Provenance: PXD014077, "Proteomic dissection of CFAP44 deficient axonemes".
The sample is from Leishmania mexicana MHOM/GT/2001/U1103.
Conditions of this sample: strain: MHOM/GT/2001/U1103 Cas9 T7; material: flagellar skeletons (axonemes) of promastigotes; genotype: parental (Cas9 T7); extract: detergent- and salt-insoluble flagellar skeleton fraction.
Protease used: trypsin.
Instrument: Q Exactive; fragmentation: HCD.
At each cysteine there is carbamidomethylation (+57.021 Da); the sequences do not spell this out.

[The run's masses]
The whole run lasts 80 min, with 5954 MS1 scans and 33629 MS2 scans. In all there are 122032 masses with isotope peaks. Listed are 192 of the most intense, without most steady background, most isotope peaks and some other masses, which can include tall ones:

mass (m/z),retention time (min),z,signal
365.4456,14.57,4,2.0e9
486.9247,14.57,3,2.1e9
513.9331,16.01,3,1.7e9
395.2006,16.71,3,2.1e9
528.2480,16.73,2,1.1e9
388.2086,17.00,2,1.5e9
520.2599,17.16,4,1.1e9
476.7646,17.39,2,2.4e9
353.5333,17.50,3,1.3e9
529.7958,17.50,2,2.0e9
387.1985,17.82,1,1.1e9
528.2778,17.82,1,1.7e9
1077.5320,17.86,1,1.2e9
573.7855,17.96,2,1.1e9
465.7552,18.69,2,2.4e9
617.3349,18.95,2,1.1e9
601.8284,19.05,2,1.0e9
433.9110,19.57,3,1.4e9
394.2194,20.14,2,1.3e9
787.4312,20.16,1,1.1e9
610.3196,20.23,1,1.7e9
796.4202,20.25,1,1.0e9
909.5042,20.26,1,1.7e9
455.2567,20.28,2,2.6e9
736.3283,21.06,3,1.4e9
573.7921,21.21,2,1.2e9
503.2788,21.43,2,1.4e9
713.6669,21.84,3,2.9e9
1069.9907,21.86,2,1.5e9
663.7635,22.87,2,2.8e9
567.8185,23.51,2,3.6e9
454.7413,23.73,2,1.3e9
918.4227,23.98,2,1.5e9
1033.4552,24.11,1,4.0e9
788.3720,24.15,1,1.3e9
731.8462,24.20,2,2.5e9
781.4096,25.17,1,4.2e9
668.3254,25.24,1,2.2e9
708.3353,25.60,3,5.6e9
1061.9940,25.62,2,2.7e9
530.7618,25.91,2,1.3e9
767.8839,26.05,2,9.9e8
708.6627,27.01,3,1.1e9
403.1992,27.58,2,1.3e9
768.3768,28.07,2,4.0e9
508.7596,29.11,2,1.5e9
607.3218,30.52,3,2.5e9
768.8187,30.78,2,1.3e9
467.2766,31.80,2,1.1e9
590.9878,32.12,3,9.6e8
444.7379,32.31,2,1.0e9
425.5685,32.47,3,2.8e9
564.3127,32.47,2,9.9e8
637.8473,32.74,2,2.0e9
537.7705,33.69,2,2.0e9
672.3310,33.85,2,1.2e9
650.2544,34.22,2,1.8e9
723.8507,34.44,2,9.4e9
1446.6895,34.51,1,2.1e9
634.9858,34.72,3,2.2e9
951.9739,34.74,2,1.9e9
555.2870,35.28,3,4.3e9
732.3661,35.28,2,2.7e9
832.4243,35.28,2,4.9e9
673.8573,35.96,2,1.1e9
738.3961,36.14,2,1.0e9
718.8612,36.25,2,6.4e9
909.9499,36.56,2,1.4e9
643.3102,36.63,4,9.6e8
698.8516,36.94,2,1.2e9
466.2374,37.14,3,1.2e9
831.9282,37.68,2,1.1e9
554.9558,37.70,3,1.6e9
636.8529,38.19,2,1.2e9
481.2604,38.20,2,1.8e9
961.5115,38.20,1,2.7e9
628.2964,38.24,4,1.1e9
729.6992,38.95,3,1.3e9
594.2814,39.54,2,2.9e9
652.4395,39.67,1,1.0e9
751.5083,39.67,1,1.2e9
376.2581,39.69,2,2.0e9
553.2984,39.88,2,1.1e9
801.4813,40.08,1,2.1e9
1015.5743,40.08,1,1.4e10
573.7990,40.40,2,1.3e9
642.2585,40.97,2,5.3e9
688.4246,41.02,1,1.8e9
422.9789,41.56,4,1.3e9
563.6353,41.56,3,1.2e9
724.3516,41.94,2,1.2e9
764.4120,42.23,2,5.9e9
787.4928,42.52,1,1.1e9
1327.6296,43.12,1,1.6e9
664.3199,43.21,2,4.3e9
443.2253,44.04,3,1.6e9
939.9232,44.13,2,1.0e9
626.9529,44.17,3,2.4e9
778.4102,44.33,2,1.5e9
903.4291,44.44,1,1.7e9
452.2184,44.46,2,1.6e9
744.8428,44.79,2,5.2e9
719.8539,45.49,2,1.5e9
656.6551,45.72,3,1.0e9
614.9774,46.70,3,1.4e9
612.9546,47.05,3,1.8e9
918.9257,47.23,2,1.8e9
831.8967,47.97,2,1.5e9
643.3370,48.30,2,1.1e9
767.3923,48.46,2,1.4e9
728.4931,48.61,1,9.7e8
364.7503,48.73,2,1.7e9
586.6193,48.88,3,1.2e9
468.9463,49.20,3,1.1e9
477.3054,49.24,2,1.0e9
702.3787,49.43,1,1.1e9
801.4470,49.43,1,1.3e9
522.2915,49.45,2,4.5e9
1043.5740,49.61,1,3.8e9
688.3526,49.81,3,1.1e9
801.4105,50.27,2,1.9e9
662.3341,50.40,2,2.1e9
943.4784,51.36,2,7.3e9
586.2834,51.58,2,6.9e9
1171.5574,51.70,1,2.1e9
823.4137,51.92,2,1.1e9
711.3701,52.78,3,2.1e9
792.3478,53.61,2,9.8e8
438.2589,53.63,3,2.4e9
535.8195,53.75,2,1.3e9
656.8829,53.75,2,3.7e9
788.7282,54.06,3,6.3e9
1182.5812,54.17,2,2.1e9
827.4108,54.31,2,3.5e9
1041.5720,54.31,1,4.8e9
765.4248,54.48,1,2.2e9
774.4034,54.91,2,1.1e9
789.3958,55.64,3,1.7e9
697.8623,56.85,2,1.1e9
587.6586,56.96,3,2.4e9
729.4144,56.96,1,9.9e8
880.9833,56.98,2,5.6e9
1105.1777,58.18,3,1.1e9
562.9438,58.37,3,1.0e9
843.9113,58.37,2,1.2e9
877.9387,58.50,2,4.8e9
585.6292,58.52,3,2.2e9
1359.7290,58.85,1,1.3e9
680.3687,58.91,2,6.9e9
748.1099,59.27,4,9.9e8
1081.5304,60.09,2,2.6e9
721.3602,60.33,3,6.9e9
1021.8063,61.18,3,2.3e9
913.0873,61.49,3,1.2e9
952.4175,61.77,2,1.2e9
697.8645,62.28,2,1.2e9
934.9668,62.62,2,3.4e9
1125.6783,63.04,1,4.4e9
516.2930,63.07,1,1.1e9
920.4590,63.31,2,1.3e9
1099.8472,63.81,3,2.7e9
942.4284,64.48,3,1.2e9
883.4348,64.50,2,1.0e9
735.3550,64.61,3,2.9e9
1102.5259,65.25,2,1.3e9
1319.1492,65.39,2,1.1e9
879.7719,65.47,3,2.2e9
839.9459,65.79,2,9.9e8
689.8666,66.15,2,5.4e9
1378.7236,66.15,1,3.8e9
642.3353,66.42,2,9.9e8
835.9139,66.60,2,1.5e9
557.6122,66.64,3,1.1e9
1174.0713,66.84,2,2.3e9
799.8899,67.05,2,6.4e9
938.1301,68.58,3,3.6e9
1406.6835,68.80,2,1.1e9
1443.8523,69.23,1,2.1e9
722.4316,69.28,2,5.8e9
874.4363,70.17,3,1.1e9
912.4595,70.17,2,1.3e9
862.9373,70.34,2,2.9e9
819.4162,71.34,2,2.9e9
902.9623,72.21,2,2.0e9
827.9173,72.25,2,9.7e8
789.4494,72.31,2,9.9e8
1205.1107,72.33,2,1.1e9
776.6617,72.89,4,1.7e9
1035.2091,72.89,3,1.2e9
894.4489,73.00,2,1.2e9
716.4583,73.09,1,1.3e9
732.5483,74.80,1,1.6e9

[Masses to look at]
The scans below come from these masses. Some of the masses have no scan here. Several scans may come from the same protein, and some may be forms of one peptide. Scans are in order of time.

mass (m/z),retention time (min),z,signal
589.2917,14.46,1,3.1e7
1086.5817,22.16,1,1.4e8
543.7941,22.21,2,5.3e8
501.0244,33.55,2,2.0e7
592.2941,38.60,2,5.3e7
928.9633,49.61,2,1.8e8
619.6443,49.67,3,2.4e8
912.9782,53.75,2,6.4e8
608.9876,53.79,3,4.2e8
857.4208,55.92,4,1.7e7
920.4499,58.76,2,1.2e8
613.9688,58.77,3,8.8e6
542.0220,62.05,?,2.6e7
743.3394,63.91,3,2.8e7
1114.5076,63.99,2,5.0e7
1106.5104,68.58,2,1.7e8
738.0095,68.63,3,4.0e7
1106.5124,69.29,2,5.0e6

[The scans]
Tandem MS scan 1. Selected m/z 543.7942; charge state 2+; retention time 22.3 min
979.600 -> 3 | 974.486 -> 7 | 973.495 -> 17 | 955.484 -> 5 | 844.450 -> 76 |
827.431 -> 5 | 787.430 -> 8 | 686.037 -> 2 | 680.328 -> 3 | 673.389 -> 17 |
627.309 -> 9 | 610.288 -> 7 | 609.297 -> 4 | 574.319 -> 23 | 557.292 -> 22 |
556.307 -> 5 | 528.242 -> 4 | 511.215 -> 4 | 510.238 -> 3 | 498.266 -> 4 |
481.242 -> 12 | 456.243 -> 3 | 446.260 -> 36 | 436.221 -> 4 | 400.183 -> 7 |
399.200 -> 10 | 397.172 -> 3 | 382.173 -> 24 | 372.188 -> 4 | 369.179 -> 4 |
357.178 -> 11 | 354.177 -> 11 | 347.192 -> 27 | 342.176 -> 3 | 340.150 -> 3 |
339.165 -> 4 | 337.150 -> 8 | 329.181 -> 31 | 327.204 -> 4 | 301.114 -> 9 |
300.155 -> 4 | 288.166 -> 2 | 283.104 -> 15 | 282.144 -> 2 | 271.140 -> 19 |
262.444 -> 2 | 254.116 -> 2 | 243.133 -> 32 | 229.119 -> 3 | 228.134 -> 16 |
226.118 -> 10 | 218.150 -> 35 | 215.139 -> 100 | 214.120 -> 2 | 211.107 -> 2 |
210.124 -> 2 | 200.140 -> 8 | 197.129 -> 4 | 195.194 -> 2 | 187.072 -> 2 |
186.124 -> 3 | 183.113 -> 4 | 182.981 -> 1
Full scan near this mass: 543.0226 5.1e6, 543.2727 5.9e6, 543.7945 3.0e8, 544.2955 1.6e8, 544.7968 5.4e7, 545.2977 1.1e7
Peak annotations:
| m/z | ion |
|---|---|
| 218.15 | y2 +AK |
| 347.19 | y3 +E |
| 446.26 | y4 +V |
| 574.32 | y5 +Q |
| 673.39 | y6 +V |
| 787.43 | y7 +N |
| 844.45 | y8 +G |
| 973.50 | y9 +E |
| 243.13 | b2 +LE |
| 300.16 | b3 +G |
| 200.14 | y2-H2O |
| 329.18 | y3-H2O |
| 556.31 | y5-H2O |
| 557.29 | y5-NH3 |
| 827.43 | y8-NH3 |
| 955.48 | y9-H2O |
| 282.14 | b3-H2O |
| 397.17 | b4-NH3 |
| 215.14 | a2 |
| 186.12 | int(NV-CO) |
| 187.07 | int(EG) |
| 211.11 | int(VE-H2O) |
| 214.12 | int(NV) |
| 228.13 | int(VQ) |
| 229.12 | int(VE) |
| 271.14 | int(GNV) |
| 283.10 | int(EGN-H2O) |
| 301.11 | int(EGN) |
| 327.20 | int(VQV) |
| 339.17 | int(QVE-H2O) |
| 342.18 | int(NVQ) |
| 357.18 | int(QVE) |
| 399.20 | int(GNVQ) |
| 400.18 | int(EGNV) |
| 456.24 | int(VQVE) |
ID: LEGNVQVEAK
Confidence: near certain

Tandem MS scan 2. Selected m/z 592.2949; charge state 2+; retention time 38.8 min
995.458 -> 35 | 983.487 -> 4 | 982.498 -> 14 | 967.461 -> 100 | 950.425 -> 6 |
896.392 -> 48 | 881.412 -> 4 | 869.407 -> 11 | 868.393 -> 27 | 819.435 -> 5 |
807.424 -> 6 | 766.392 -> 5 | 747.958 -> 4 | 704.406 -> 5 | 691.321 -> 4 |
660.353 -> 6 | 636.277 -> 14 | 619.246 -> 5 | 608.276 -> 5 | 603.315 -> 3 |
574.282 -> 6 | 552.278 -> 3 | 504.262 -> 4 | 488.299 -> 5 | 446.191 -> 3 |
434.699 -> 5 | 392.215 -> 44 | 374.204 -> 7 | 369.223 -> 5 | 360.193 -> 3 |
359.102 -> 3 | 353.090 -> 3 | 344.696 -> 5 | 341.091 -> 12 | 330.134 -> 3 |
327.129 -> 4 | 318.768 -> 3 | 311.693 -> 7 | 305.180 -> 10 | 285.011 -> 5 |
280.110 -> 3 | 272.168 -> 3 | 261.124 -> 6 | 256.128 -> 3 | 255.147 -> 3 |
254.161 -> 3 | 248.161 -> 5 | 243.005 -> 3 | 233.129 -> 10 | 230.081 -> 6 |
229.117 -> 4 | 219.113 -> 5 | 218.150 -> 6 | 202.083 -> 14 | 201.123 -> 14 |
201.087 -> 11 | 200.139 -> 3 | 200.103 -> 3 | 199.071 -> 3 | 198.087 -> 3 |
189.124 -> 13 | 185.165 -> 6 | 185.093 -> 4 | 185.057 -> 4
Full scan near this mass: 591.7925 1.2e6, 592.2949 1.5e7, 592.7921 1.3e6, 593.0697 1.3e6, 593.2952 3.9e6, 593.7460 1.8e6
Peak annotations:
| m/z | ion |
|---|---|
| 189.12 | y2 +IG |
| 704.41 | y6 |
| 819.44 | y7 +D |
| 982.50 | y8 +Y |
| 202.08 | b2 +SN |
| 636.28 | b5 +YDR |
| 896.39 | b7 +PY |
| 995.46 | b8 +V |
| 185.06 | b2-NH3 |
| 619.25 | b5-NH3 |
| 608.28 | a5 |
| 868.39 | a7 |
| 967.46 | a8 |
| 360.19 | int(PYV) |
ID: SNYDRPYVIG
Confidence: near certain

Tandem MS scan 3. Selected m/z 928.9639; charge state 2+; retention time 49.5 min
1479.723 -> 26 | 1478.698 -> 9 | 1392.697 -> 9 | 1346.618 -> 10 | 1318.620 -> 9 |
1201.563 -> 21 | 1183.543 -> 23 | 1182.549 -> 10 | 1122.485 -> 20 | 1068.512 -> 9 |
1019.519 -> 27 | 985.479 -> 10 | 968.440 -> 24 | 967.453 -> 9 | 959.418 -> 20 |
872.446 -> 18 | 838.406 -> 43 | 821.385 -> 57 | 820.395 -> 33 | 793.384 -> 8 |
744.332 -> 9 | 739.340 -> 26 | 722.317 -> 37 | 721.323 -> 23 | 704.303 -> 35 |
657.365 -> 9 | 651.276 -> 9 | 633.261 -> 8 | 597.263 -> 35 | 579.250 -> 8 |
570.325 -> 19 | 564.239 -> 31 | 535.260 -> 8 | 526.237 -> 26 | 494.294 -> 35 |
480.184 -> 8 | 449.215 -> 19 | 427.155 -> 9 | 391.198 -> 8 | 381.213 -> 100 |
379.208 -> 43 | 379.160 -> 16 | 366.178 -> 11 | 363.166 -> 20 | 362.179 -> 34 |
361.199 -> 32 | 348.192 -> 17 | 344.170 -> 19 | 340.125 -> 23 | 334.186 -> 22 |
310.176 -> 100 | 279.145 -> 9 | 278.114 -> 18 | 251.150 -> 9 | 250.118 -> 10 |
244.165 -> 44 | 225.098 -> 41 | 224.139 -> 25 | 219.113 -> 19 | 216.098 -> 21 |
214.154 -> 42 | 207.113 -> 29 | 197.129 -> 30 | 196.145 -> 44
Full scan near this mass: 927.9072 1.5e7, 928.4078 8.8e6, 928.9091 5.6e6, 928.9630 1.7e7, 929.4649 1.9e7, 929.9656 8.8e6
Peak annotations:
| m/z | ion |
|---|---|
| 310.18 | y2 +YK |
| 381.21 | y3 +A |
| 494.29 | y4 +I |
| 657.37 | y5 +Y |
| 872.45 | y7 +TN |
| 1019.52 | y8 +F |
| 1478.70 | y13 |
| 379.21 | b3 +QIH |
| 739.34 | b7 |
| 838.41 | b8 +V |
| 985.48 | b9 +F |
| 224.14 | b2-H2O |
| 361.20 | b3-H2O |
| 362.18 | b3-NH3 |
| 449.22 | b4-NH3 |
| 564.24 | b5-NH3 |
| 651.28 | b6-NH3 |
| 721.32 | b7-H2O |
| 722.32 | b7-NH3 |
| 820.40 | b8-H2O |
| 821.39 | b8-NH3 |
| 967.45 | b9-H2O |
| 968.44 | b9-NH3 |
| 1068.51 | b10-H2O |
| 535.26 | b10-NH3++ |
| 1182.55 | b11-H2O |
| 1183.54 | b11-NH3 |
| 1346.62 | b12-NH3 |
| 214.15 | a2 |
| 216.10 | int(TN) |
| 225.10 | int(HS) |
| 250.12 | int(NY-CO) |
| 251.15 | int(IH) |
| 278.11 | int(NY) |
| 340.13 | int(HSD) |
| 348.19 | int(VFT) |
| 363.17 | int(FTN) |
| 379.16 | int(TNY) |
| 391.20 | int(NYI) |
| 427.16 | int(HSDS) |
ID: QIHSDSAVFTNYIAYK
Confidence: near certain

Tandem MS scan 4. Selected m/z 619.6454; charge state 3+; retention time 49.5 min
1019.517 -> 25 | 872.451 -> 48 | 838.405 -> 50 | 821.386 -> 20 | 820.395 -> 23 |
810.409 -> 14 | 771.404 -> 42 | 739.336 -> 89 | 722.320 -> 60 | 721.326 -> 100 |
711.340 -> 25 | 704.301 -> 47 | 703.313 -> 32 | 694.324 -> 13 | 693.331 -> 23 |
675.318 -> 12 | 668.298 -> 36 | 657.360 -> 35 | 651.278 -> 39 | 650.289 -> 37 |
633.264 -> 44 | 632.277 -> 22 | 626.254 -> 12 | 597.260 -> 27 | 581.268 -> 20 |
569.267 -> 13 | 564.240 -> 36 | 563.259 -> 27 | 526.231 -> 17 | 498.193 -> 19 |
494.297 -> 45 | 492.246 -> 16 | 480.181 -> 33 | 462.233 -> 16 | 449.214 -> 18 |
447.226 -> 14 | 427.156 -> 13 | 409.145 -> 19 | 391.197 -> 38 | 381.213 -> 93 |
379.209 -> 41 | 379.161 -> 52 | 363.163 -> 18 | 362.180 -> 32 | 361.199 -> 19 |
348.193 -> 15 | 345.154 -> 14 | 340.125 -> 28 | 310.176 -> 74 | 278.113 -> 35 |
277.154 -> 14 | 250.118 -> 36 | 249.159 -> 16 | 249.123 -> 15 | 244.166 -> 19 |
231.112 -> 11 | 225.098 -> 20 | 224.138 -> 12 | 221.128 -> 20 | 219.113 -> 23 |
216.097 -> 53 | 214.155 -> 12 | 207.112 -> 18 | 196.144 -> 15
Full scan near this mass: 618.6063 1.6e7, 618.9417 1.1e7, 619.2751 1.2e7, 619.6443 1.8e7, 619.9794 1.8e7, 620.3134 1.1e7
Same neutral mass as scan 3, in a different charge state and at about the same time. The peaks in common include scan 3's b7, b8, y2, y3, y4, y5, y7 and y8.
Peak annotations:
| m/z | ion |
|---|---|
| 310.18 | y2 +YK |
| 381.21 | y3 +A |
| 494.30 | y4 +I |
| 657.36 | y5 +Y |
| 771.40 | y6 +N |
| 872.45 | y7 +T |
| 1019.52 | y8 +F |
| 379.21 | b3 +QIH |
| 581.27 | b5 +SD |
| 668.30 | b6 +S |
| 739.34 | b7 +A |
| 838.41 | b8 +V |
| 224.14 | b2-H2O |
| 361.20 | b3-H2O |
| 362.18 | b3-NH3 |
| 449.21 | b4-NH3 |
| 563.26 | b5-H2O |
| 564.24 | b5-NH3 |
| 650.29 | b6-H2O |
| 651.28 | b6-NH3 |
| 721.33 | b7-H2O |
| 820.40 | b8-H2O |
| 821.39 | b8-NH3 |
| 214.16 | a2 |
| 711.34 | a7 |
| 810.41 | a8 |
| 216.10 | int(TN) |
| 221.13 | int(FT-CO) |
| 225.10 | int(HS) |
| 231.11 | int(FT-H2O) |
| 249.12 | int(FT) |
| 249.16 | int(YI-CO) |
| 250.12 | int(NY-CO) |
| 277.15 | int(YI) |
| 278.11 | int(NY) |
| 340.13 | int(HSD) |
| 348.19 | int(VFT) |
| 379.16 | int(TNY) |
| 391.20 | int(NYI) |
| 427.16 | int(HSDS) |
| 462.23 | int(VFTN) |
| 492.25 | int(TNYI) |
| 526.23 | int(FTNY) |
ID: QIHSDSAVFTNYIAYK
Confidence: near certain

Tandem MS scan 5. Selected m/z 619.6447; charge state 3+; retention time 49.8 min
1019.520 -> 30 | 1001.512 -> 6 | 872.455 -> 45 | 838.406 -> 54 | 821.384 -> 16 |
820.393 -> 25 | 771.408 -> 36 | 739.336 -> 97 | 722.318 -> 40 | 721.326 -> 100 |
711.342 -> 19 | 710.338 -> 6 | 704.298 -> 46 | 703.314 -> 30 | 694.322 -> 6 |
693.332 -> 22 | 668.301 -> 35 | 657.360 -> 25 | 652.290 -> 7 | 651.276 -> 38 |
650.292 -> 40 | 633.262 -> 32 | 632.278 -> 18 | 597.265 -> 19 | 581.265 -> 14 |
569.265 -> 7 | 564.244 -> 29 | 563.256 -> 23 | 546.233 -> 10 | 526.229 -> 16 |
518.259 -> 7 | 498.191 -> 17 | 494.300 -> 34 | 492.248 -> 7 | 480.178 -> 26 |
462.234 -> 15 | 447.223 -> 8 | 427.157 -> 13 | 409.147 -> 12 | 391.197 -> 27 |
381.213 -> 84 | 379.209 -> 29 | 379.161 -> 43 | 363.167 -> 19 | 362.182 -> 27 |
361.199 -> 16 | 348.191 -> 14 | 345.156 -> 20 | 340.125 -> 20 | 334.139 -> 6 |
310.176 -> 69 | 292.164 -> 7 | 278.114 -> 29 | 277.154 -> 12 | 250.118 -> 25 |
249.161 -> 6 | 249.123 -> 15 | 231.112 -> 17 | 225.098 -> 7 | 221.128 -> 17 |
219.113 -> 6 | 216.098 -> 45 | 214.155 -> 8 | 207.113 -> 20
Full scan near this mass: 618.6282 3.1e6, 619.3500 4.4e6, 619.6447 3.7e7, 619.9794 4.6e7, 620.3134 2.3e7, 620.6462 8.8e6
The same neutral mass as scan 3, in a different charge state and at about the same time. The peaks in common include scan 3's b7, b8, y2, y3, y4, y5, y7 and y8.
Peak annotations:
| m/z | ion |
|---|---|
| 310.18 | y2 +YK |
| 381.21 | y3 +A |
| 494.30 | y4 +I |
| 657.36 | y5 +Y |
| 771.41 | y6 +N |
| 872.46 | y7 +T |
| 1019.52 | y8 +F |
| 379.21 | b3 +QIH |
| 581.27 | b5 +SD |
| 668.30 | b6 +S |
| 739.34 | b7 +A |
| 838.41 | b8 +V |
| 292.16 | y2-H2O |
| 1001.51 | y8-H2O |
| 361.20 | b3-H2O |
| 362.18 | b3-NH3 |
| 563.26 | b5-H2O |
| 564.24 | b5-NH3 |
| 650.29 | b6-H2O |
| 651.28 | b6-NH3 |
| 721.33 | b7-H2O |
| 820.39 | b8-H2O |
| 821.38 | b8-NH3 |
| 214.16 | a2 |
| 711.34 | a7 |
| 216.10 | int(TN) |
| 221.13 | int(FT-CO) |
| 225.10 | int(HS) |
| 231.11 | int(FT-H2O) |
| 249.12 | int(FT) |
| 249.16 | int(YI-CO) |
| 250.12 | int(NY-CO) |
| 277.15 | int(YI) |
| 278.11 | int(NY) |
| 340.13 | int(HSD) |
| 345.16 | int(FTN-H2O) |
| 348.19 | int(VFT) |
| 363.17 | int(FTN) |
| 379.16 | int(TNY) |
| 391.20 | int(NYI) |
| 427.16 | int(HSDS) |
| 462.23 | int(VFTN) |
| 492.25 | int(TNYI) |
| 526.23 | int(FTNY) |
ID: QIHSDSAVFTNYIAYK
Confidence: near certain

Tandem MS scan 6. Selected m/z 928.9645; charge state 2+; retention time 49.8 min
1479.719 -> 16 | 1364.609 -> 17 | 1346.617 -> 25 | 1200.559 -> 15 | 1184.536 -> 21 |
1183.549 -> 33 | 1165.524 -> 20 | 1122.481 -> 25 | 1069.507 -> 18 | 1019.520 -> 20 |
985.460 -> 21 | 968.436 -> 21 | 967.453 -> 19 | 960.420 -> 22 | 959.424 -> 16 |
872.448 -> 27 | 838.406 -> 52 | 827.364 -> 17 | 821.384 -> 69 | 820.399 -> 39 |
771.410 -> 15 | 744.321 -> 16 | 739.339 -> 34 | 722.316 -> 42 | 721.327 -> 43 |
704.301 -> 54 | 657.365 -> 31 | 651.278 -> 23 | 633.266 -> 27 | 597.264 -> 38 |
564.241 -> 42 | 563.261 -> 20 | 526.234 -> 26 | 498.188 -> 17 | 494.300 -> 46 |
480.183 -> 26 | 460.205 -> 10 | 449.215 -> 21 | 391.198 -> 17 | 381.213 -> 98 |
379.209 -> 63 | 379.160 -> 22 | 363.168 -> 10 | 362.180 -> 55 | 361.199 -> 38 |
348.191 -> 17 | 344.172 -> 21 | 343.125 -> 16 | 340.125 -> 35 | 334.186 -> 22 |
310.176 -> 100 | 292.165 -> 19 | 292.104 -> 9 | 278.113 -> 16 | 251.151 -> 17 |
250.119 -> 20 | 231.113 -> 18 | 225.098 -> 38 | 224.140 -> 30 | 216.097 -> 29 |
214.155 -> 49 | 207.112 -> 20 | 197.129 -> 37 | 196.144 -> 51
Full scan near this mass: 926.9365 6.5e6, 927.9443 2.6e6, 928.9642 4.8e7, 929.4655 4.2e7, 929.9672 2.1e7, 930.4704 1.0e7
The same neutral mass as scan 4, at another charge and at about the same time. Recurring here: that scan's b8, y2, y3, y4, y5, y6, y7 and y8.
Peak annotations:
| m/z | ion |
|---|---|
| 310.18 | y2 +YK |
| 381.21 | y3 +A |
| 494.30 | y4 +I |
| 657.37 | y5 +Y |
| 771.41 | y6 +N |
| 872.45 | y7 +T |
| 1019.52 | y8 +F |
| 379.21 | b3 +QIH |
| 739.34 | b7 |
| 838.41 | b8 +V |
| 985.46 | b9 +F |
| 1200.56 | b11 +TN |
| 292.17 | y2-H2O |
| 224.14 | b2-H2O |
| 361.20 | b3-H2O |
| 362.18 | b3-NH3 |
| 449.22 | b4-NH3 |
| 563.26 | b5-H2O |
| 564.24 | b5-NH3 |
| 651.28 | b6-NH3 |
| 721.33 | b7-H2O |
| 722.32 | b7-NH3 |
| 820.40 | b8-H2O |
| 821.38 | b8-NH3 |
| 967.45 | b9-H2O |
| 968.44 | b9-NH3 |
| 1069.51 | b10-NH3 |
| 1183.55 | b11-NH3 |
| 1346.62 | b12-NH3 |
| 214.16 | a2 |
| 216.10 | int(TN) |
| 225.10 | int(HS) |
| 250.12 | int(NY-CO) |
| 251.15 | int(IH) |
| 278.11 | int(NY) |
| 340.13 | int(HSD) |
| 348.19 | int(VFT) |
| 363.17 | int(FTN) |
| 379.16 | int(TNY) |
| 391.20 | int(NYI) |
| 526.23 | int(FTNY) |
ID: QIHSDSAVFTNYIAYK
Confidence: near certain

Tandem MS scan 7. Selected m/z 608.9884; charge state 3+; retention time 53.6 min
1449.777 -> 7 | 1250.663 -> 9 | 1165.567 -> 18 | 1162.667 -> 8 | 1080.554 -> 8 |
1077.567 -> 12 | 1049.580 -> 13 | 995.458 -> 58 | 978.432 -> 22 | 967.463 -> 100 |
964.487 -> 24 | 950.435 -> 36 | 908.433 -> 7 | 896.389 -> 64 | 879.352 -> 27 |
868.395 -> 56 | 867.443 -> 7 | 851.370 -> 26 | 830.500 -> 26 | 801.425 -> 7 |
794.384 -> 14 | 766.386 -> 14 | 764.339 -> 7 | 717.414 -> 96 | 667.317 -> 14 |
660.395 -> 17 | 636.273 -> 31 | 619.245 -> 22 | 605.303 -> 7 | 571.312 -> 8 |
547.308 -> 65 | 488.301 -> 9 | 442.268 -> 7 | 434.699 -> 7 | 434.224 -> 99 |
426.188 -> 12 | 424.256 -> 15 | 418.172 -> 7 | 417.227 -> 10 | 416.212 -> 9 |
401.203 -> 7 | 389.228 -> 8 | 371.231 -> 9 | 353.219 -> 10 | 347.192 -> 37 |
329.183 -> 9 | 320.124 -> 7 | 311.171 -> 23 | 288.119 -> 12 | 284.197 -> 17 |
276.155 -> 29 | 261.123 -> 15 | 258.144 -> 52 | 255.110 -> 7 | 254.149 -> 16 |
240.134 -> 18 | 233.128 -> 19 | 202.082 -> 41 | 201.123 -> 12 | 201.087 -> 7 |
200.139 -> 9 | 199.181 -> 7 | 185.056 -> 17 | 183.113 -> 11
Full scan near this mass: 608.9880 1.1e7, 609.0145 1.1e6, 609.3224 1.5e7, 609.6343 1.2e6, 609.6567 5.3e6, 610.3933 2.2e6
Compared with scan 2, this peptide measures about 641.37 Da heavier. Shared peaks include scan 2's b2, b5, b7 and b8. Shifted by that mass: scan 2's y2 to 830.50 (y8 here).
Peak annotations:
| m/z | ion |
|---|---|
| 276.16 | y2 +EK |
| 347.19 | y3 +A |
| 434.22 | y4 +S |
| 547.31 | y5 +I |
| 660.40 | y6 +I |
| 717.41 | y7 +G |
| 830.50 | y8 +I |
| 202.08 | b2 +SN |
| 636.27 | b5 +YDR |
| 896.39 | b7 +PY |
| 995.46 | b8 +V |
| 1165.57 | b10 +IG |
| 258.14 | y2-H2O |
| 329.18 | y3-H2O |
| 416.21 | y4-H2O |
| 185.06 | b2-NH3 |
| 619.25 | b5-NH3 |
| 978.43 | b8-NH3 |
| 868.40 | a7 |
| 967.46 | a8 |
| 183.11 | int(IS-H2O) |
| 201.09 | int(AE) |
| 201.12 | int(IS) |
| 233.13 | int(PY-CO) |
| 261.12 | int(PY) |
| 284.20 | int(IGI) |
| 288.12 | int(SAE) |
| 371.23 | int(GIIS) |
| 401.20 | int(ISAE) |
| 417.23 | int(RPY) |
ID: SNYDRPYVIGIISAEK
Confidence: near certain

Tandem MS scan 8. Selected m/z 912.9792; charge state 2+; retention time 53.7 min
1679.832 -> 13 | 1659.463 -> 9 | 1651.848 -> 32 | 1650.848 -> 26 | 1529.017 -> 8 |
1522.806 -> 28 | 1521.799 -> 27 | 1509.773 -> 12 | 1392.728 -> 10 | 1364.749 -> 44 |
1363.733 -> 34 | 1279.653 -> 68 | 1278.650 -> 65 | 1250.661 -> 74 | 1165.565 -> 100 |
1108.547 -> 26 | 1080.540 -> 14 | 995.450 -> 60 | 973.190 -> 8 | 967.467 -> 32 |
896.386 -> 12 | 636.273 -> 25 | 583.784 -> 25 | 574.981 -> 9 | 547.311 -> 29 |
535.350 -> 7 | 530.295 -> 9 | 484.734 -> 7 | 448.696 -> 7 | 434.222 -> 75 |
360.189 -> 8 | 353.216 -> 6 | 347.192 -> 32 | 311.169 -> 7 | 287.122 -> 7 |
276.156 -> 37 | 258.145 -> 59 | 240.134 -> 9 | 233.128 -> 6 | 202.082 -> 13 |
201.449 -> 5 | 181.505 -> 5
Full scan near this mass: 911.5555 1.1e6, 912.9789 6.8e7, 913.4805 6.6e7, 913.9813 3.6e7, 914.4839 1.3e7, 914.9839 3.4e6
The same neutral mass as scan 7, in a different charge state and at about the same time. Recurring here: that scan's b5, b7, b8, b10, y2, y3, y4 and y5.
Peak annotations:
| m/z | ion |
|---|---|
| 276.16 | y2 +EK |
| 347.19 | y3 +A |
| 434.22 | y4 +S |
| 547.31 | y5 +I |
| 202.08 | b2 +SN |
| 636.27 | b5 +YDR |
| 896.39 | b7 +PY |
| 995.45 | b8 +V |
| 1108.55 | b9 +I |
| 1165.57 | b10 +G |
| 1278.65 | b11 +I |
| 258.15 | y2-H2O |
| 967.47 | a8 |
| 1080.54 | a9 |
| 360.19 | int(PYV) |
| 530.30 | int(PYVIG) |
| 1279.65 | b11 isotope |
ID: SNYDRPYVIGIISAEK
Confidence: near certain

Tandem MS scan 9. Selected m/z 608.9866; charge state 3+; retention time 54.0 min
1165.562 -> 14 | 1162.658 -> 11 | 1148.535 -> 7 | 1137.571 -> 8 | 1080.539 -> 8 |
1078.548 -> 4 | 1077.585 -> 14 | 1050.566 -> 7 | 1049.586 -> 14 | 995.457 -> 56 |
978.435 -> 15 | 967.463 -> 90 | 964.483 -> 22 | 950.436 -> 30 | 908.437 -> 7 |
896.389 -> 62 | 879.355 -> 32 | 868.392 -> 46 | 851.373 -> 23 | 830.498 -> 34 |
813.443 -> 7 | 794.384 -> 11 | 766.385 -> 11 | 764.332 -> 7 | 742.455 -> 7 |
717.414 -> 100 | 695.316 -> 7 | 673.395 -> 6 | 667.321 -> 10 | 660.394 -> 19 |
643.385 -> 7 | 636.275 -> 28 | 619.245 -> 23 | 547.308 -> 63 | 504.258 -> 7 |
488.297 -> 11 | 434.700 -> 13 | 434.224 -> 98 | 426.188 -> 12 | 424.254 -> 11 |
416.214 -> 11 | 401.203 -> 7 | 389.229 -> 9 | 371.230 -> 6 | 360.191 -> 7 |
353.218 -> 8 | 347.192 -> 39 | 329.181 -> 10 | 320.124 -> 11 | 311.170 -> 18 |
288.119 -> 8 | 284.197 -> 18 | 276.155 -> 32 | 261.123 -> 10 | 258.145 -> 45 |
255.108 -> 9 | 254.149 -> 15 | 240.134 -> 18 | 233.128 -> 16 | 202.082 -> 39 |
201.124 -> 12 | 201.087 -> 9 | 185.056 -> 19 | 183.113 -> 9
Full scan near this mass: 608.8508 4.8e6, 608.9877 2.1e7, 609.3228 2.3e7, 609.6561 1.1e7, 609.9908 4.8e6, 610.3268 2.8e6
The same precursor as scan 7 and at about the same time. The peaks in common include that scan's b10, y2, y3, y4, y5, y6, y7 and y8.
Peak annotations:
| m/z | ion |
|---|---|
| 276.16 | y2 +EK |
| 347.19 | y3 +A |
| 434.22 | y4 +S |
| 547.31 | y5 +I |
| 660.39 | y6 +I |
| 717.41 | y7 +G |
| 830.50 | y8 +I |
| 673.40 | y12++ |
| 202.08 | b2 +SN |
| 636.28 | b5 +YDR |
| 896.39 | b7 +PY |
| 995.46 | b8 +V |
| 1165.56 | b10 +IG |
| 258.15 | y2-H2O |
| 329.18 | y3-H2O |
| 416.21 | y4-H2O |
| 185.06 | b2-NH3 |
| 619.25 | b5-NH3 |
| 879.36 | b7-NH3 |
| 978.44 | b8-NH3 |
| 1148.54 | b10-NH3 |
| 868.39 | a7 |
| 967.46 | a8 |
| 1137.57 | a10 |
| 183.11 | int(IS-H2O) |
| 201.09 | int(AE) |
| 201.12 | int(IS) |
| 233.13 | int(PY-CO) |
| 261.12 | int(PY) |
| 284.20 | int(IGI) |
| 288.12 | int(SAE) |
| 360.19 | int(PYV) |
| 371.23 | int(GIIS) |
| 401.20 | int(ISAE) |
| 643.39 | int(PYVIGI) |
ID: SNYDRPYVIGIISAEK
Confidence: near certain

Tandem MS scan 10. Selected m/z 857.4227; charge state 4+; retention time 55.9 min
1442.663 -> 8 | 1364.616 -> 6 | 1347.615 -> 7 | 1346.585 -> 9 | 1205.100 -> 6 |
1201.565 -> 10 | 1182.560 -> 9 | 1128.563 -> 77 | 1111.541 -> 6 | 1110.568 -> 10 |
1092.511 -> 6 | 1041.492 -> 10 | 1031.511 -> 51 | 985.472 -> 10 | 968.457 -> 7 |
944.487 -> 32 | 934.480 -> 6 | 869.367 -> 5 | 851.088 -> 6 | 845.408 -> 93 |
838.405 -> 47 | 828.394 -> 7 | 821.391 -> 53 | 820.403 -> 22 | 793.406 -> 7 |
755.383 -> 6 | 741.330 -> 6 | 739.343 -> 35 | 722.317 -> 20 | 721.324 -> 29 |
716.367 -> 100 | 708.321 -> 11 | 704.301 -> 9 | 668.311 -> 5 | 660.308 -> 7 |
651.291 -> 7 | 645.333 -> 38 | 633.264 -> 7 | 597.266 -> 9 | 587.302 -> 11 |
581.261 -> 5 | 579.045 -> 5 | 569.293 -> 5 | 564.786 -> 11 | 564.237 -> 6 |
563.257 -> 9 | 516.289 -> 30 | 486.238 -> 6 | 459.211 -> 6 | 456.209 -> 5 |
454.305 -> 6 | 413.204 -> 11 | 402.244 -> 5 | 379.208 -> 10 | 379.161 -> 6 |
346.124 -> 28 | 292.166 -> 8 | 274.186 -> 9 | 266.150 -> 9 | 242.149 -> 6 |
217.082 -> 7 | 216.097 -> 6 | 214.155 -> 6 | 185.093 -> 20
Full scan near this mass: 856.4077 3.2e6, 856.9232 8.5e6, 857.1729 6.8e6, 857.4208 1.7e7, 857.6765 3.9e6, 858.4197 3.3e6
Peak annotations:
| m/z | ion |
|---|---|
| 274.19 | y2 +VR |
| 402.24 | y3 +Q |
| 516.29 | y4 +N |
| 645.33 | y5 +E |
| 716.37 | y6 +A |
| 845.41 | y7 +E |
| 944.49 | y8 +V |
| 1031.51 | y9 +S |
| 1128.56 | y10 +P |
| 564.79 | y10++ |
| 242.15 | b2 +QI |
| 379.21 | b3 +H |
| 581.26 | b5 +SD |
| 739.34 | b7 +SA |
| 838.41 | b8 +V |
| 985.47 | b9 +F |
| 1092.51 | b19++ |
| 828.39 | y7-NH3 |
| 1110.57 | y10-H2O |
| 1111.54 | y10-NH3 |
| 563.26 | b5-H2O |
| 564.24 | b5-NH3 |
| 721.32 | b7-H2O |
| 722.32 | b7-NH3 |
| 820.40 | b8-H2O |
| 968.46 | b9-NH3 |
| 1182.56 | b11-H2O |
| 1346.59 | b12-NH3 |
| 214.16 | a2 |
| 185.09 | int(PS) |
| 216.10 | int(TN) |
| 217.08 | int(SE) |
| 292.17 | int(YK) |
| 346.12 | int(SEE) |
| 379.16 | int(TNY) |
| 413.20 | int(PSVE) |
| 459.21 | int(SEEL) |
ID: QIHSDSAVFTNYIAYKSEELPSVEAENQVR as its M+2 isotope
Confidence: very likely
Not ruled out: QIHSDSAVFTN[Deamidated]YIAYKSEELPSVEAENQVR as its M+1 isotope [long shot]
The 1 Da shift has two readings: isotope or deamidation.

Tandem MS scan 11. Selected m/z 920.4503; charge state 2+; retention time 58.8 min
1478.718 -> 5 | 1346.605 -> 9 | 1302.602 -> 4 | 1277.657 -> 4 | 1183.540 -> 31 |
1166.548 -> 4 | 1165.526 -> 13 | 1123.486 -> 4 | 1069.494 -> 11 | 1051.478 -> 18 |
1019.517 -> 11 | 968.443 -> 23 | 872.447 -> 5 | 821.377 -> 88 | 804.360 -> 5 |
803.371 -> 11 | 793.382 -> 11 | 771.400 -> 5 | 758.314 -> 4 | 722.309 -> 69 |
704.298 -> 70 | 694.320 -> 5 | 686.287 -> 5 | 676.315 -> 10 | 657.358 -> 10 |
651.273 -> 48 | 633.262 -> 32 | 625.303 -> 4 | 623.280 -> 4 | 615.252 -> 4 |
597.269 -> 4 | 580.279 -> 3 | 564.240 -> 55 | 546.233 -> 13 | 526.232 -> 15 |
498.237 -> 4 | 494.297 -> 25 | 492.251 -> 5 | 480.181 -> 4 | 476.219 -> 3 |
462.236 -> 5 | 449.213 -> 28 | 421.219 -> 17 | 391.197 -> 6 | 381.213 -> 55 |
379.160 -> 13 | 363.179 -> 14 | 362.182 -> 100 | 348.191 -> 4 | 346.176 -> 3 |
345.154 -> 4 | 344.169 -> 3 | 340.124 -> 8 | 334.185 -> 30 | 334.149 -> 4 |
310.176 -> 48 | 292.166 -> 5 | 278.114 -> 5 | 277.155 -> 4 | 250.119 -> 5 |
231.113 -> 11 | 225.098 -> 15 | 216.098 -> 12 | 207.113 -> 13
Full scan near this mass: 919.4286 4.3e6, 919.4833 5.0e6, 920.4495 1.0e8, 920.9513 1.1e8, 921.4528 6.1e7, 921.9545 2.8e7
Compared with scan 5, this peptide measures about 17.03 Da lighter. Shared peaks include that scan's y2, y3, y4, y5, y6, y7 and y8. Shifted by that mass: that scan's b3 to 362.18, b5 to 564.24, b6 to 651.27, b7 to 722.31, b8 to 821.38.
Peak annotations:
| m/z | ion |
|---|---|
| 310.18 | y2 +YK |
| 381.21 | y3 +A |
| 494.30 | y4 +I |
| 657.36 | y5 +Y |
| 771.40 | y6 +N |
| 872.45 | y7 +T |
| 1019.52 | y8 +F |
| 1478.72 | y13 |
| 362.18 | b3 +[Gln->pyro-Glu]-QIH |
| 449.21 | b4 +S |
| 564.24 | b5 +D |
| 651.27 | b6 +S |
| 722.31 | b7 +A |
| 821.38 | b8 +V |
| 968.44 | b9 +F |
| 1069.49 | b10 +T |
| 1183.54 | b11 +N |
| 1346.61 | b12 +Y |
| 292.17 | y2-H2O |
| 207.11 | b2-H2O |
| 344.17 | b3-H2O |
| 345.15 | b3-NH3 |
| 546.23 | b5-H2O |
| 633.26 | b6-H2O |
| 704.30 | b7-H2O |
| 803.37 | b8-H2O |
| 476.22 | b9-NH3++ |
| 1051.48 | b10-H2O |
| 1165.53 | b11-H2O |
| 334.19 | a3 |
| 421.22 | a4 |
| 623.28 | a6 |
| 793.38 | a8 |
| 216.10 | int(TN) |
| 225.10 | int(HS) |
| 250.12 | int(NY-CO) |
| 277.16 | int(YI) |
| 278.11 | int(NY) |
| 340.12 | int(HSD) |
| 348.19 | int(VFT) |
| 379.16 | int(TNY) |
| 391.20 | int(NYI) |
| 462.24 | int(VFTN) |
| 526.23 | int(FTNY) |
ID: [Gln->pyro-Glu]-QIHSDSAVFTNYIAYK
Confidence: near certain

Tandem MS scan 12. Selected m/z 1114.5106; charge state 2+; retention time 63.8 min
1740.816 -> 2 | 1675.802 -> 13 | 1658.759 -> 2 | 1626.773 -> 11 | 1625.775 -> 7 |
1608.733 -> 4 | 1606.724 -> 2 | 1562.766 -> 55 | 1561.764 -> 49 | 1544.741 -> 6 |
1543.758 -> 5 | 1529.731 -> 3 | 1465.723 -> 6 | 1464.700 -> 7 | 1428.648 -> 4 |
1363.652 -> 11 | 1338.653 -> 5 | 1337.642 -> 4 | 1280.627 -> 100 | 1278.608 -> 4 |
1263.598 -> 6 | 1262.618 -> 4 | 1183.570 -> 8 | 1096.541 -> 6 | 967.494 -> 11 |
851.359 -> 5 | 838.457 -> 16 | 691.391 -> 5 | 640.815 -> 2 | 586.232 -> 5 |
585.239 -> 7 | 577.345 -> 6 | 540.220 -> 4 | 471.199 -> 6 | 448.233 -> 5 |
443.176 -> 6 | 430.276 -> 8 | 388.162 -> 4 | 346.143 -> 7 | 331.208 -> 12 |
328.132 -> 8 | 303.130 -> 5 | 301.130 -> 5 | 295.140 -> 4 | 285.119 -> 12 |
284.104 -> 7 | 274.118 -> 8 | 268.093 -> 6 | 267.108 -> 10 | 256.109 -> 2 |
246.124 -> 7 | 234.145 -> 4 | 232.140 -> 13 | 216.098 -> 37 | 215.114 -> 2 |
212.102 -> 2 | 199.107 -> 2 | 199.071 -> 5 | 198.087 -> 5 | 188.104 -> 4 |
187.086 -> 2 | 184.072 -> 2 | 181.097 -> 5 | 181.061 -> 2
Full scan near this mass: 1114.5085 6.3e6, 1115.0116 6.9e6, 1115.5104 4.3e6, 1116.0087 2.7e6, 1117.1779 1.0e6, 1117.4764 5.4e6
Peak annotations:
| m/z | ion |
|---|---|
| 232.14 | y2 +GR |
| 331.21 | y3 +V |
| 430.28 | y4 +V |
| 577.35 | y5 +F |
| 691.39 | y6 +N |
| 838.46 | y7 +F |
| 967.49 | y8 +E |
| 1096.54 | y9 +E |
| 1183.57 | y10 +S |
| 1280.63 | y11 +P |
| 640.82 | y11++ |
| 1625.78 | y14 +PTM[Oxidation] |
| 216.10 | b2 +NT |
| 303.13 | b3 +S |
| 215.11 | y2-NH3 |
| 1262.62 | y11-H2O |
| 1263.60 | y11-NH3 |
| 1561.76 | y14-CH4SO |
| 1608.73 | y14-NH3 |
| 1675.80 | y15-CH4SO |
| 198.09 | b2-H2O |
| 199.07 | b2-NH3 |
| 285.12 | b3-H2O |
| 471.20 | b4-H2O |
| 585.24 | b5-H2O |
| 586.23 | b5-NH3 |
| 188.10 | a2 |
| 181.10 | int(PT-H2O) |
| 199.11 | int(PT) |
| 212.10 | int(NP) |
| 246.12 | int(SW-CO) |
| 256.11 | int(SW-H2O) |
| 274.12 | int(SW) |
| 301.13 | int(WN) |
| 328.13 | int(PTM[Oxidation]-H2O) |
| 346.14 | int(PTM[Oxidation]) |
| 388.16 | int(SWN) |
| 443.18 | int(PSEE) |
| 1562.77 | y14-CH4SO isotope |
| 1626.77 | y14 isotope |
ID: NTSWNPTM[Oxidation]PSEEFNFVVGR
Confidence: near certain

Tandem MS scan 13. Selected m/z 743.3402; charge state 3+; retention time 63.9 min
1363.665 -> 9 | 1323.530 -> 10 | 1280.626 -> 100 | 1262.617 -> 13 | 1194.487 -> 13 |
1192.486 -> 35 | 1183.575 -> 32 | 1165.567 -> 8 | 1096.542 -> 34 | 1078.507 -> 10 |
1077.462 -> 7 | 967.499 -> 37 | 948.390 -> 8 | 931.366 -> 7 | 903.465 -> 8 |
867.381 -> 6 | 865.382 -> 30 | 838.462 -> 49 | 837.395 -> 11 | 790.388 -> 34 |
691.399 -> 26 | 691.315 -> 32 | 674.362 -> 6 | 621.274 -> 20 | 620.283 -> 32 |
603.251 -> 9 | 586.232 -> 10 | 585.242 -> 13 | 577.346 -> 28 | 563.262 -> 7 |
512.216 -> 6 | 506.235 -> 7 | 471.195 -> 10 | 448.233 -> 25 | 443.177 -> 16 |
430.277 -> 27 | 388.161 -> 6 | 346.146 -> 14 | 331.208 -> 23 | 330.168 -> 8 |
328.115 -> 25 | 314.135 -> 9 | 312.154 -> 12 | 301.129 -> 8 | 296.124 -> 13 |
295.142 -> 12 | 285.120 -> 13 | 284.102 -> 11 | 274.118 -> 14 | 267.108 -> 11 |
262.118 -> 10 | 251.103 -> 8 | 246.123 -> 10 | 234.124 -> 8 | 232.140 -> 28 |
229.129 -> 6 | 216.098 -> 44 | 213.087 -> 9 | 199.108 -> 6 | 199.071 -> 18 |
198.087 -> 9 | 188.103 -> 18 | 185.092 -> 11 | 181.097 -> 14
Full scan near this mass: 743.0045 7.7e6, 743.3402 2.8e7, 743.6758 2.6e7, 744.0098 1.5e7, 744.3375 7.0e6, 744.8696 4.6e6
Same neutral mass as scan 12, at another charge and at about the same time. The peaks in common include scan 12's y3, y4, y5, y7, y8, y9, y10 and y11.
Peak annotations:
| m/z | ion |
|---|---|
| 232.14 | y2 +GR |
| 331.21 | y3 +V |
| 430.28 | y4 +V |
| 577.35 | y5 +F |
| 838.46 | y7 +FN |
| 967.50 | y8 +E |
| 1096.54 | y9 +E |
| 1183.58 | y10 +S |
| 1280.63 | y11 +P |
| 216.10 | b2 +NT |
| 603.25 | b5 +SWN |
| 948.39 | b8 +PTM[Oxidation] |
| 674.36 | y6-NH3 |
| 1165.57 | y10-H2O |
| 1262.62 | y11-H2O |
| 1363.67 | y12-CH4SO |
| 198.09 | b2-H2O |
| 199.07 | b2-NH3 |
| 285.12 | b3-H2O |
| 471.20 | b4-H2O |
| 585.24 | b5-H2O |
| 931.37 | b8-NH3 |
| 188.10 | a2 |
| 181.10 | int(PT-H2O) |
| 185.09 | int(PS) |
| 199.11 | int(PT) |
| 234.12 | int(FN-CO) |
| 246.12 | int(SW-CO) |
| 262.12 | int(FN) |
| 274.12 | int(SW) |
| 296.12 | int(PSE-H2O) |
| 301.13 | int(WN) |
| 314.14 | int(PSE) |
| 346.15 | int(PTM[Oxidation]) |
| 388.16 | int(SWN) |
| 443.18 | int(PSEE) |
ID: NTSWNPTM[Oxidation]PSEEFNFVVGR
Confidence: near certain

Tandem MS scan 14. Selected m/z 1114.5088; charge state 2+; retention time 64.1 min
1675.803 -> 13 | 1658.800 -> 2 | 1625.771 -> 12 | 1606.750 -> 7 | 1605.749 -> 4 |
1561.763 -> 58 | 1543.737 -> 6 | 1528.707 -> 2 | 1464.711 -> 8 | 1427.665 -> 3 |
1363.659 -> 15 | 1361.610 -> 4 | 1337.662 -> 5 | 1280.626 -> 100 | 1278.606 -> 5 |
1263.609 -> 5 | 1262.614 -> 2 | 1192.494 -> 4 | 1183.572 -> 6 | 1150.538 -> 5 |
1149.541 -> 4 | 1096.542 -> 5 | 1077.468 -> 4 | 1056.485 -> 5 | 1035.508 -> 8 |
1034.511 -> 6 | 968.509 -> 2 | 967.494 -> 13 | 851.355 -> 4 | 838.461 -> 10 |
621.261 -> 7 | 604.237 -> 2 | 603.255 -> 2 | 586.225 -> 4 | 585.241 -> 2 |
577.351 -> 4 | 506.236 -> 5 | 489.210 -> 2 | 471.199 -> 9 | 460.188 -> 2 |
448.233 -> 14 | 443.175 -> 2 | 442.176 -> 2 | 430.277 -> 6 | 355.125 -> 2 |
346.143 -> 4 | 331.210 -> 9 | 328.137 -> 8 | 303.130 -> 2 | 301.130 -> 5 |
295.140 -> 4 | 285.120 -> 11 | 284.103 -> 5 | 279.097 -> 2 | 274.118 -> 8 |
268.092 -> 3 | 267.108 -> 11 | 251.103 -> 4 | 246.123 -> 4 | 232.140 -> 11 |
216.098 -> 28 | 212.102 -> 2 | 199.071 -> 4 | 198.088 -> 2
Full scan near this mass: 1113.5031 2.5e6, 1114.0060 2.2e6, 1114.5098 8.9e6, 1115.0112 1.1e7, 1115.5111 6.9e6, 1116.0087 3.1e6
Same precursor as scan 12 and at about the same time. The peaks in common include scan 12's y4, y5, y7, y8, y9, y10, y11 and y14.
Peak annotations:
| m/z | ion |
|---|---|
| 232.14 | y2 +GR |
| 331.21 | y3 +V |
| 430.28 | y4 +V |
| 577.35 | y5 +F |
| 838.46 | y7 +FN |
| 967.49 | y8 +E |
| 1096.54 | y9 +E |
| 1183.57 | y10 +S |
| 1280.63 | y11 +P |
| 1427.67 | y12 +M[Oxidation] |
| 1528.71 | y13 +T |
| 1625.77 | y14 +P |
| 216.10 | b2 +NT |
| 303.13 | b3 +S |
| 489.21 | b4 +W |
| 603.26 | b5 +N |
| 1262.61 | y11-H2O |
| 1263.61 | y11-NH3 |
| 1363.66 | y12-CH4SO |
| 1464.71 | y13-CH4SO |
| 1561.76 | y14-CH4SO |
| 1675.80 | y15-CH4SO |
| 198.09 | b2-H2O |
| 199.07 | b2-NH3 |
| 285.12 | b3-H2O |
| 471.20 | b4-H2O |
| 585.24 | b5-H2O |
| 586.23 | b5-NH3 |
| 212.10 | int(NP) |
| 246.12 | int(SW-CO) |
| 274.12 | int(SW) |
| 301.13 | int(WN) |
| 346.14 | int(PTM[Oxidation]) |
| 443.18 | int(PSEE) |
| 460.19 | int(NPTM[Oxidation]) |
ID: NTSWNPTM[Oxidation]PSEEFNFVVGR
Confidence: near certain

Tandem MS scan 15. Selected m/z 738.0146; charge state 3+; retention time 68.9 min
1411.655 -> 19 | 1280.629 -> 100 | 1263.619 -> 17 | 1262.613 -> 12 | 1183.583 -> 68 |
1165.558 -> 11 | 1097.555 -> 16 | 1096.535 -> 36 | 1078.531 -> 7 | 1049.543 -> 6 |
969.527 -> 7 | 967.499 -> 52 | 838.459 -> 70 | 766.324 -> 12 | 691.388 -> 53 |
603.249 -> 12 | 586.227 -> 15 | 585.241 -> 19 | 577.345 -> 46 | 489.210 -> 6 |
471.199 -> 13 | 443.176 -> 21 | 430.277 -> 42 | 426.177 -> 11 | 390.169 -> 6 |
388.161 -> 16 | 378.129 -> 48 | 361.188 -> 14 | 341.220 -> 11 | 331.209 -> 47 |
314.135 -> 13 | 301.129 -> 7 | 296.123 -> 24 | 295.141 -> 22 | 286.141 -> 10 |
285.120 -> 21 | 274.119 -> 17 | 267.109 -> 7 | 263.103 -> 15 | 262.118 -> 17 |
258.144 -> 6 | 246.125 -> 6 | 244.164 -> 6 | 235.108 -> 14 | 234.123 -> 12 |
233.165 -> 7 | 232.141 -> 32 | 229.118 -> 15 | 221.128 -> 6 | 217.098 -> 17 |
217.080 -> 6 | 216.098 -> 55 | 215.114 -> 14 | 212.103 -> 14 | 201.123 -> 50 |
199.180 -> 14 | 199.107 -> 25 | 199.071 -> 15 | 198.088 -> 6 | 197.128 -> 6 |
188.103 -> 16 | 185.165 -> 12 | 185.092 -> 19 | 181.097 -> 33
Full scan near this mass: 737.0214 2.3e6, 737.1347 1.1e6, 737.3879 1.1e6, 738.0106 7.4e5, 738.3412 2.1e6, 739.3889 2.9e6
Against scan 13, the neutral mass is about 15.98 Da lighter. Shared peaks include scan 13's y3, y4, y5, y7, y8, y9, y10 and y11.
Peak annotations:
| m/z | ion |
|---|---|
| 232.14 | y2 +GR |
| 331.21 | y3 +V |
| 430.28 | y4 +V |
| 577.35 | y5 +F |
| 691.39 | y6 +N |
| 838.46 | y7 +F |
| 967.50 | y8 +E |
| 1096.54 | y9 +E |
| 1183.58 | y10 +S |
| 1280.63 | y11 +P |
| 1411.66 | y12 +M |
| 216.10 | b2 +NT |
| 489.21 | b4 +SW |
| 603.25 | b5 +N |
| 215.11 | y2-NH3 |
| 1078.53 | y9-H2O |
| 1165.56 | y10-H2O |
| 1262.61 | y11-H2O |
| 198.09 | b2-H2O |
| 199.07 | b2-NH3 |
| 285.12 | b3-H2O |
| 471.20 | b4-H2O |
| 585.24 | b5-H2O |
| 586.23 | b5-NH3 |
| 188.10 | a2 |
| 181.10 | int(PT-H2O) |
| 185.09 | int(PS) |
| 199.11 | int(PT) |
| 212.10 | int(NP) |
| 217.08 | int(SE) |
| 234.12 | int(FN-CO) |
| 246.13 | int(SW-CO) |
| 262.12 | int(FN) |
| 274.12 | int(SW) |
| 296.12 | int(PSE-H2O) |
| 301.13 | int(WN) |
| 314.14 | int(PSE) |
| 361.19 | int(NFV) |
| 388.16 | int(SWN) |
| 443.18 | int(PSEE) |
| 1263.62 | y11-H2O isotope |
ID: NTSWNPTMPSEEFNFVVGR
Confidence: very likely

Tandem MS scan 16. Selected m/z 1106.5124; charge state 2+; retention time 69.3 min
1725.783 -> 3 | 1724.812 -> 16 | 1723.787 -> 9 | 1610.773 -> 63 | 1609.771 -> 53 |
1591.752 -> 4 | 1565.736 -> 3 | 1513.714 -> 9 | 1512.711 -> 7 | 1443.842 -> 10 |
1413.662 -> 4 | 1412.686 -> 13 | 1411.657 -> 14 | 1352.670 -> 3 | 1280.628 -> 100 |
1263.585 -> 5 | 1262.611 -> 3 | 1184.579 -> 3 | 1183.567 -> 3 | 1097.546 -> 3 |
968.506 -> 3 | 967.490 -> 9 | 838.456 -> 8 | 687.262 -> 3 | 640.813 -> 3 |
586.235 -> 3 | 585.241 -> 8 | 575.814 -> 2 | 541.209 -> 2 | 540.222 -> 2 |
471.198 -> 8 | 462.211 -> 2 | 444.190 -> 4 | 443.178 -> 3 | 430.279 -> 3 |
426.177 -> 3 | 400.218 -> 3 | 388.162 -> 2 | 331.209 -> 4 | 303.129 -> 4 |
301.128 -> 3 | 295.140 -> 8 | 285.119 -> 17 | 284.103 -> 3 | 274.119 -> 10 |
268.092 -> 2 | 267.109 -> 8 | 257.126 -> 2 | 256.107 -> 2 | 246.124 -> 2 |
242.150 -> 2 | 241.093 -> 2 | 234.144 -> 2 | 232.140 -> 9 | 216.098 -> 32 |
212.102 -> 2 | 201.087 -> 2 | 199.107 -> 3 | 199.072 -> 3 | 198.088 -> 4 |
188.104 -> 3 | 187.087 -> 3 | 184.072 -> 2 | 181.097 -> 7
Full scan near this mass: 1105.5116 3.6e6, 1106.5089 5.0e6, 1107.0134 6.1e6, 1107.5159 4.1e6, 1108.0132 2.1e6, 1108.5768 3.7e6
Same neutral mass as scan 15, in a different charge state and at about the same time. The peaks in common include that scan's y2, y3, y4, y7, y8, y10, y11 and y12.
Peak annotations:
| m/z | ion |
|---|---|
| 232.14 | y2 +GR |
| 331.21 | y3 +V |
| 430.28 | y4 +V |
| 838.46 | y7 +FNF |
| 967.49 | y8 +E |
| 1183.57 | y10 +SE |
| 1280.63 | y11 +P |
| 640.81 | y11++ |
| 1411.66 | y12 +M |
| 1512.71 | y13 +T |
| 1609.77 | y14 +P |
| 1723.79 | y15 +N |
| 216.10 | b2 +NT |
| 303.13 | b3 +S |
| 1262.61 | y11-H2O |
| 1263.59 | y11-NH3 |
| 1591.75 | y14-H2O |
| 198.09 | b2-H2O |
| 199.07 | b2-NH3 |
| 285.12 | b3-H2O |
| 471.20 | b4-H2O |
| 585.24 | b5-H2O |
| 586.24 | b5-NH3 |
| 188.10 | a2 |
| 181.10 | int(PT-H2O) |
| 199.11 | int(PT) |
| 212.10 | int(NP) |
| 246.12 | int(SW-CO) |
| 256.11 | int(SW-H2O) |
| 274.12 | int(SW) |
| 301.13 | int(WN) |
| 388.16 | int(SWN) |
| 443.18 | int(PSEE) |
| 444.19 | int(NPTM) |
| 1184.58 | y10 isotope |
| 1513.71 | y13 isotope |
| 1610.77 | y14 isotope |
ID: NTSWNPTMPSEEFNFVVGR
Confidence: near certain

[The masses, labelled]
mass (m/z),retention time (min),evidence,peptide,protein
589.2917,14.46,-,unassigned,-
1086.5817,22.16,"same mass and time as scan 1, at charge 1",LEGNVQVEAK,Calpain catalytic domain-containing protein (E8NHG6)
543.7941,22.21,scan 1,LEGNVQVEAK,Calpain catalytic domain-containing protein (E8NHG6)
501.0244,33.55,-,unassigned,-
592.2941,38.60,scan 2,SNYDRPYVIG,Calpain catalytic domain-containing protein (E8NHG6)
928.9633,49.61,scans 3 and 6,QIHSDSAVFTNYIAYK,Calpain catalytic domain-containing protein (E8NHG6)
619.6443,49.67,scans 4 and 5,QIHSDSAVFTNYIAYK,Calpain catalytic domain-containing protein (E8NHG6)
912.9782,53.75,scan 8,SNYDRPYVIGIISAEK,Calpain catalytic domain-containing protein (E8NHG6)
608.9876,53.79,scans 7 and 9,SNYDRPYVIGIISAEK,Calpain catalytic domain-containing protein (E8NHG6)
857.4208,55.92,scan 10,QIHSDSAVFTNYIAYKSEELPSVEAENQVR as its M+2 isotope,Calpain catalytic domain-containing protein (E8NHG6)
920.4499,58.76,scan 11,[Gln->pyro-Glu]-QIHSDSAVFTNYIAYK,Calpain catalytic domain-containing protein (E8NHG6)
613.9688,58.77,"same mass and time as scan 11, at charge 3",[Gln->pyro-Glu]-QIHSDSAVFTNYIAYK,Calpain catalytic domain-containing protein (E8NHG6)
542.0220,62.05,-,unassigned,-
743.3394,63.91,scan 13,NTSWNPTM[Oxidation]PSEEFNFVVGR,Calpain catalytic domain-containing protein (E8NHG6)
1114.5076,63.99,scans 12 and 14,NTSWNPTM[Oxidation]PSEEFNFVVGR,Calpain catalytic domain-containing protein (E8NHG6)
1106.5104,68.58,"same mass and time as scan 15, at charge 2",NTSWNPTMPSEEFNFVVGR,Calpain catalytic domain-containing protein (E8NHG6)
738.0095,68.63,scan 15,NTSWNPTMPSEEFNFVVGR,Calpain catalytic domain-containing protein (E8NHG6)
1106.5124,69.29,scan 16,NTSWNPTMPSEEFNFVVGR,Calpain catalytic domain-containing protein (E8NHG6)

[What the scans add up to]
- Scans 1, 2, 3, 4, 5, 6, 7, 8, 9, 10, 11, 12, 13, 14, 15 and 16: 6 peptides of Calpain catalytic domain-containing protein (LmxM_30_0440_1, E8NHG6). These scans cover residues 609-627 and 654-709 of its 724 residues.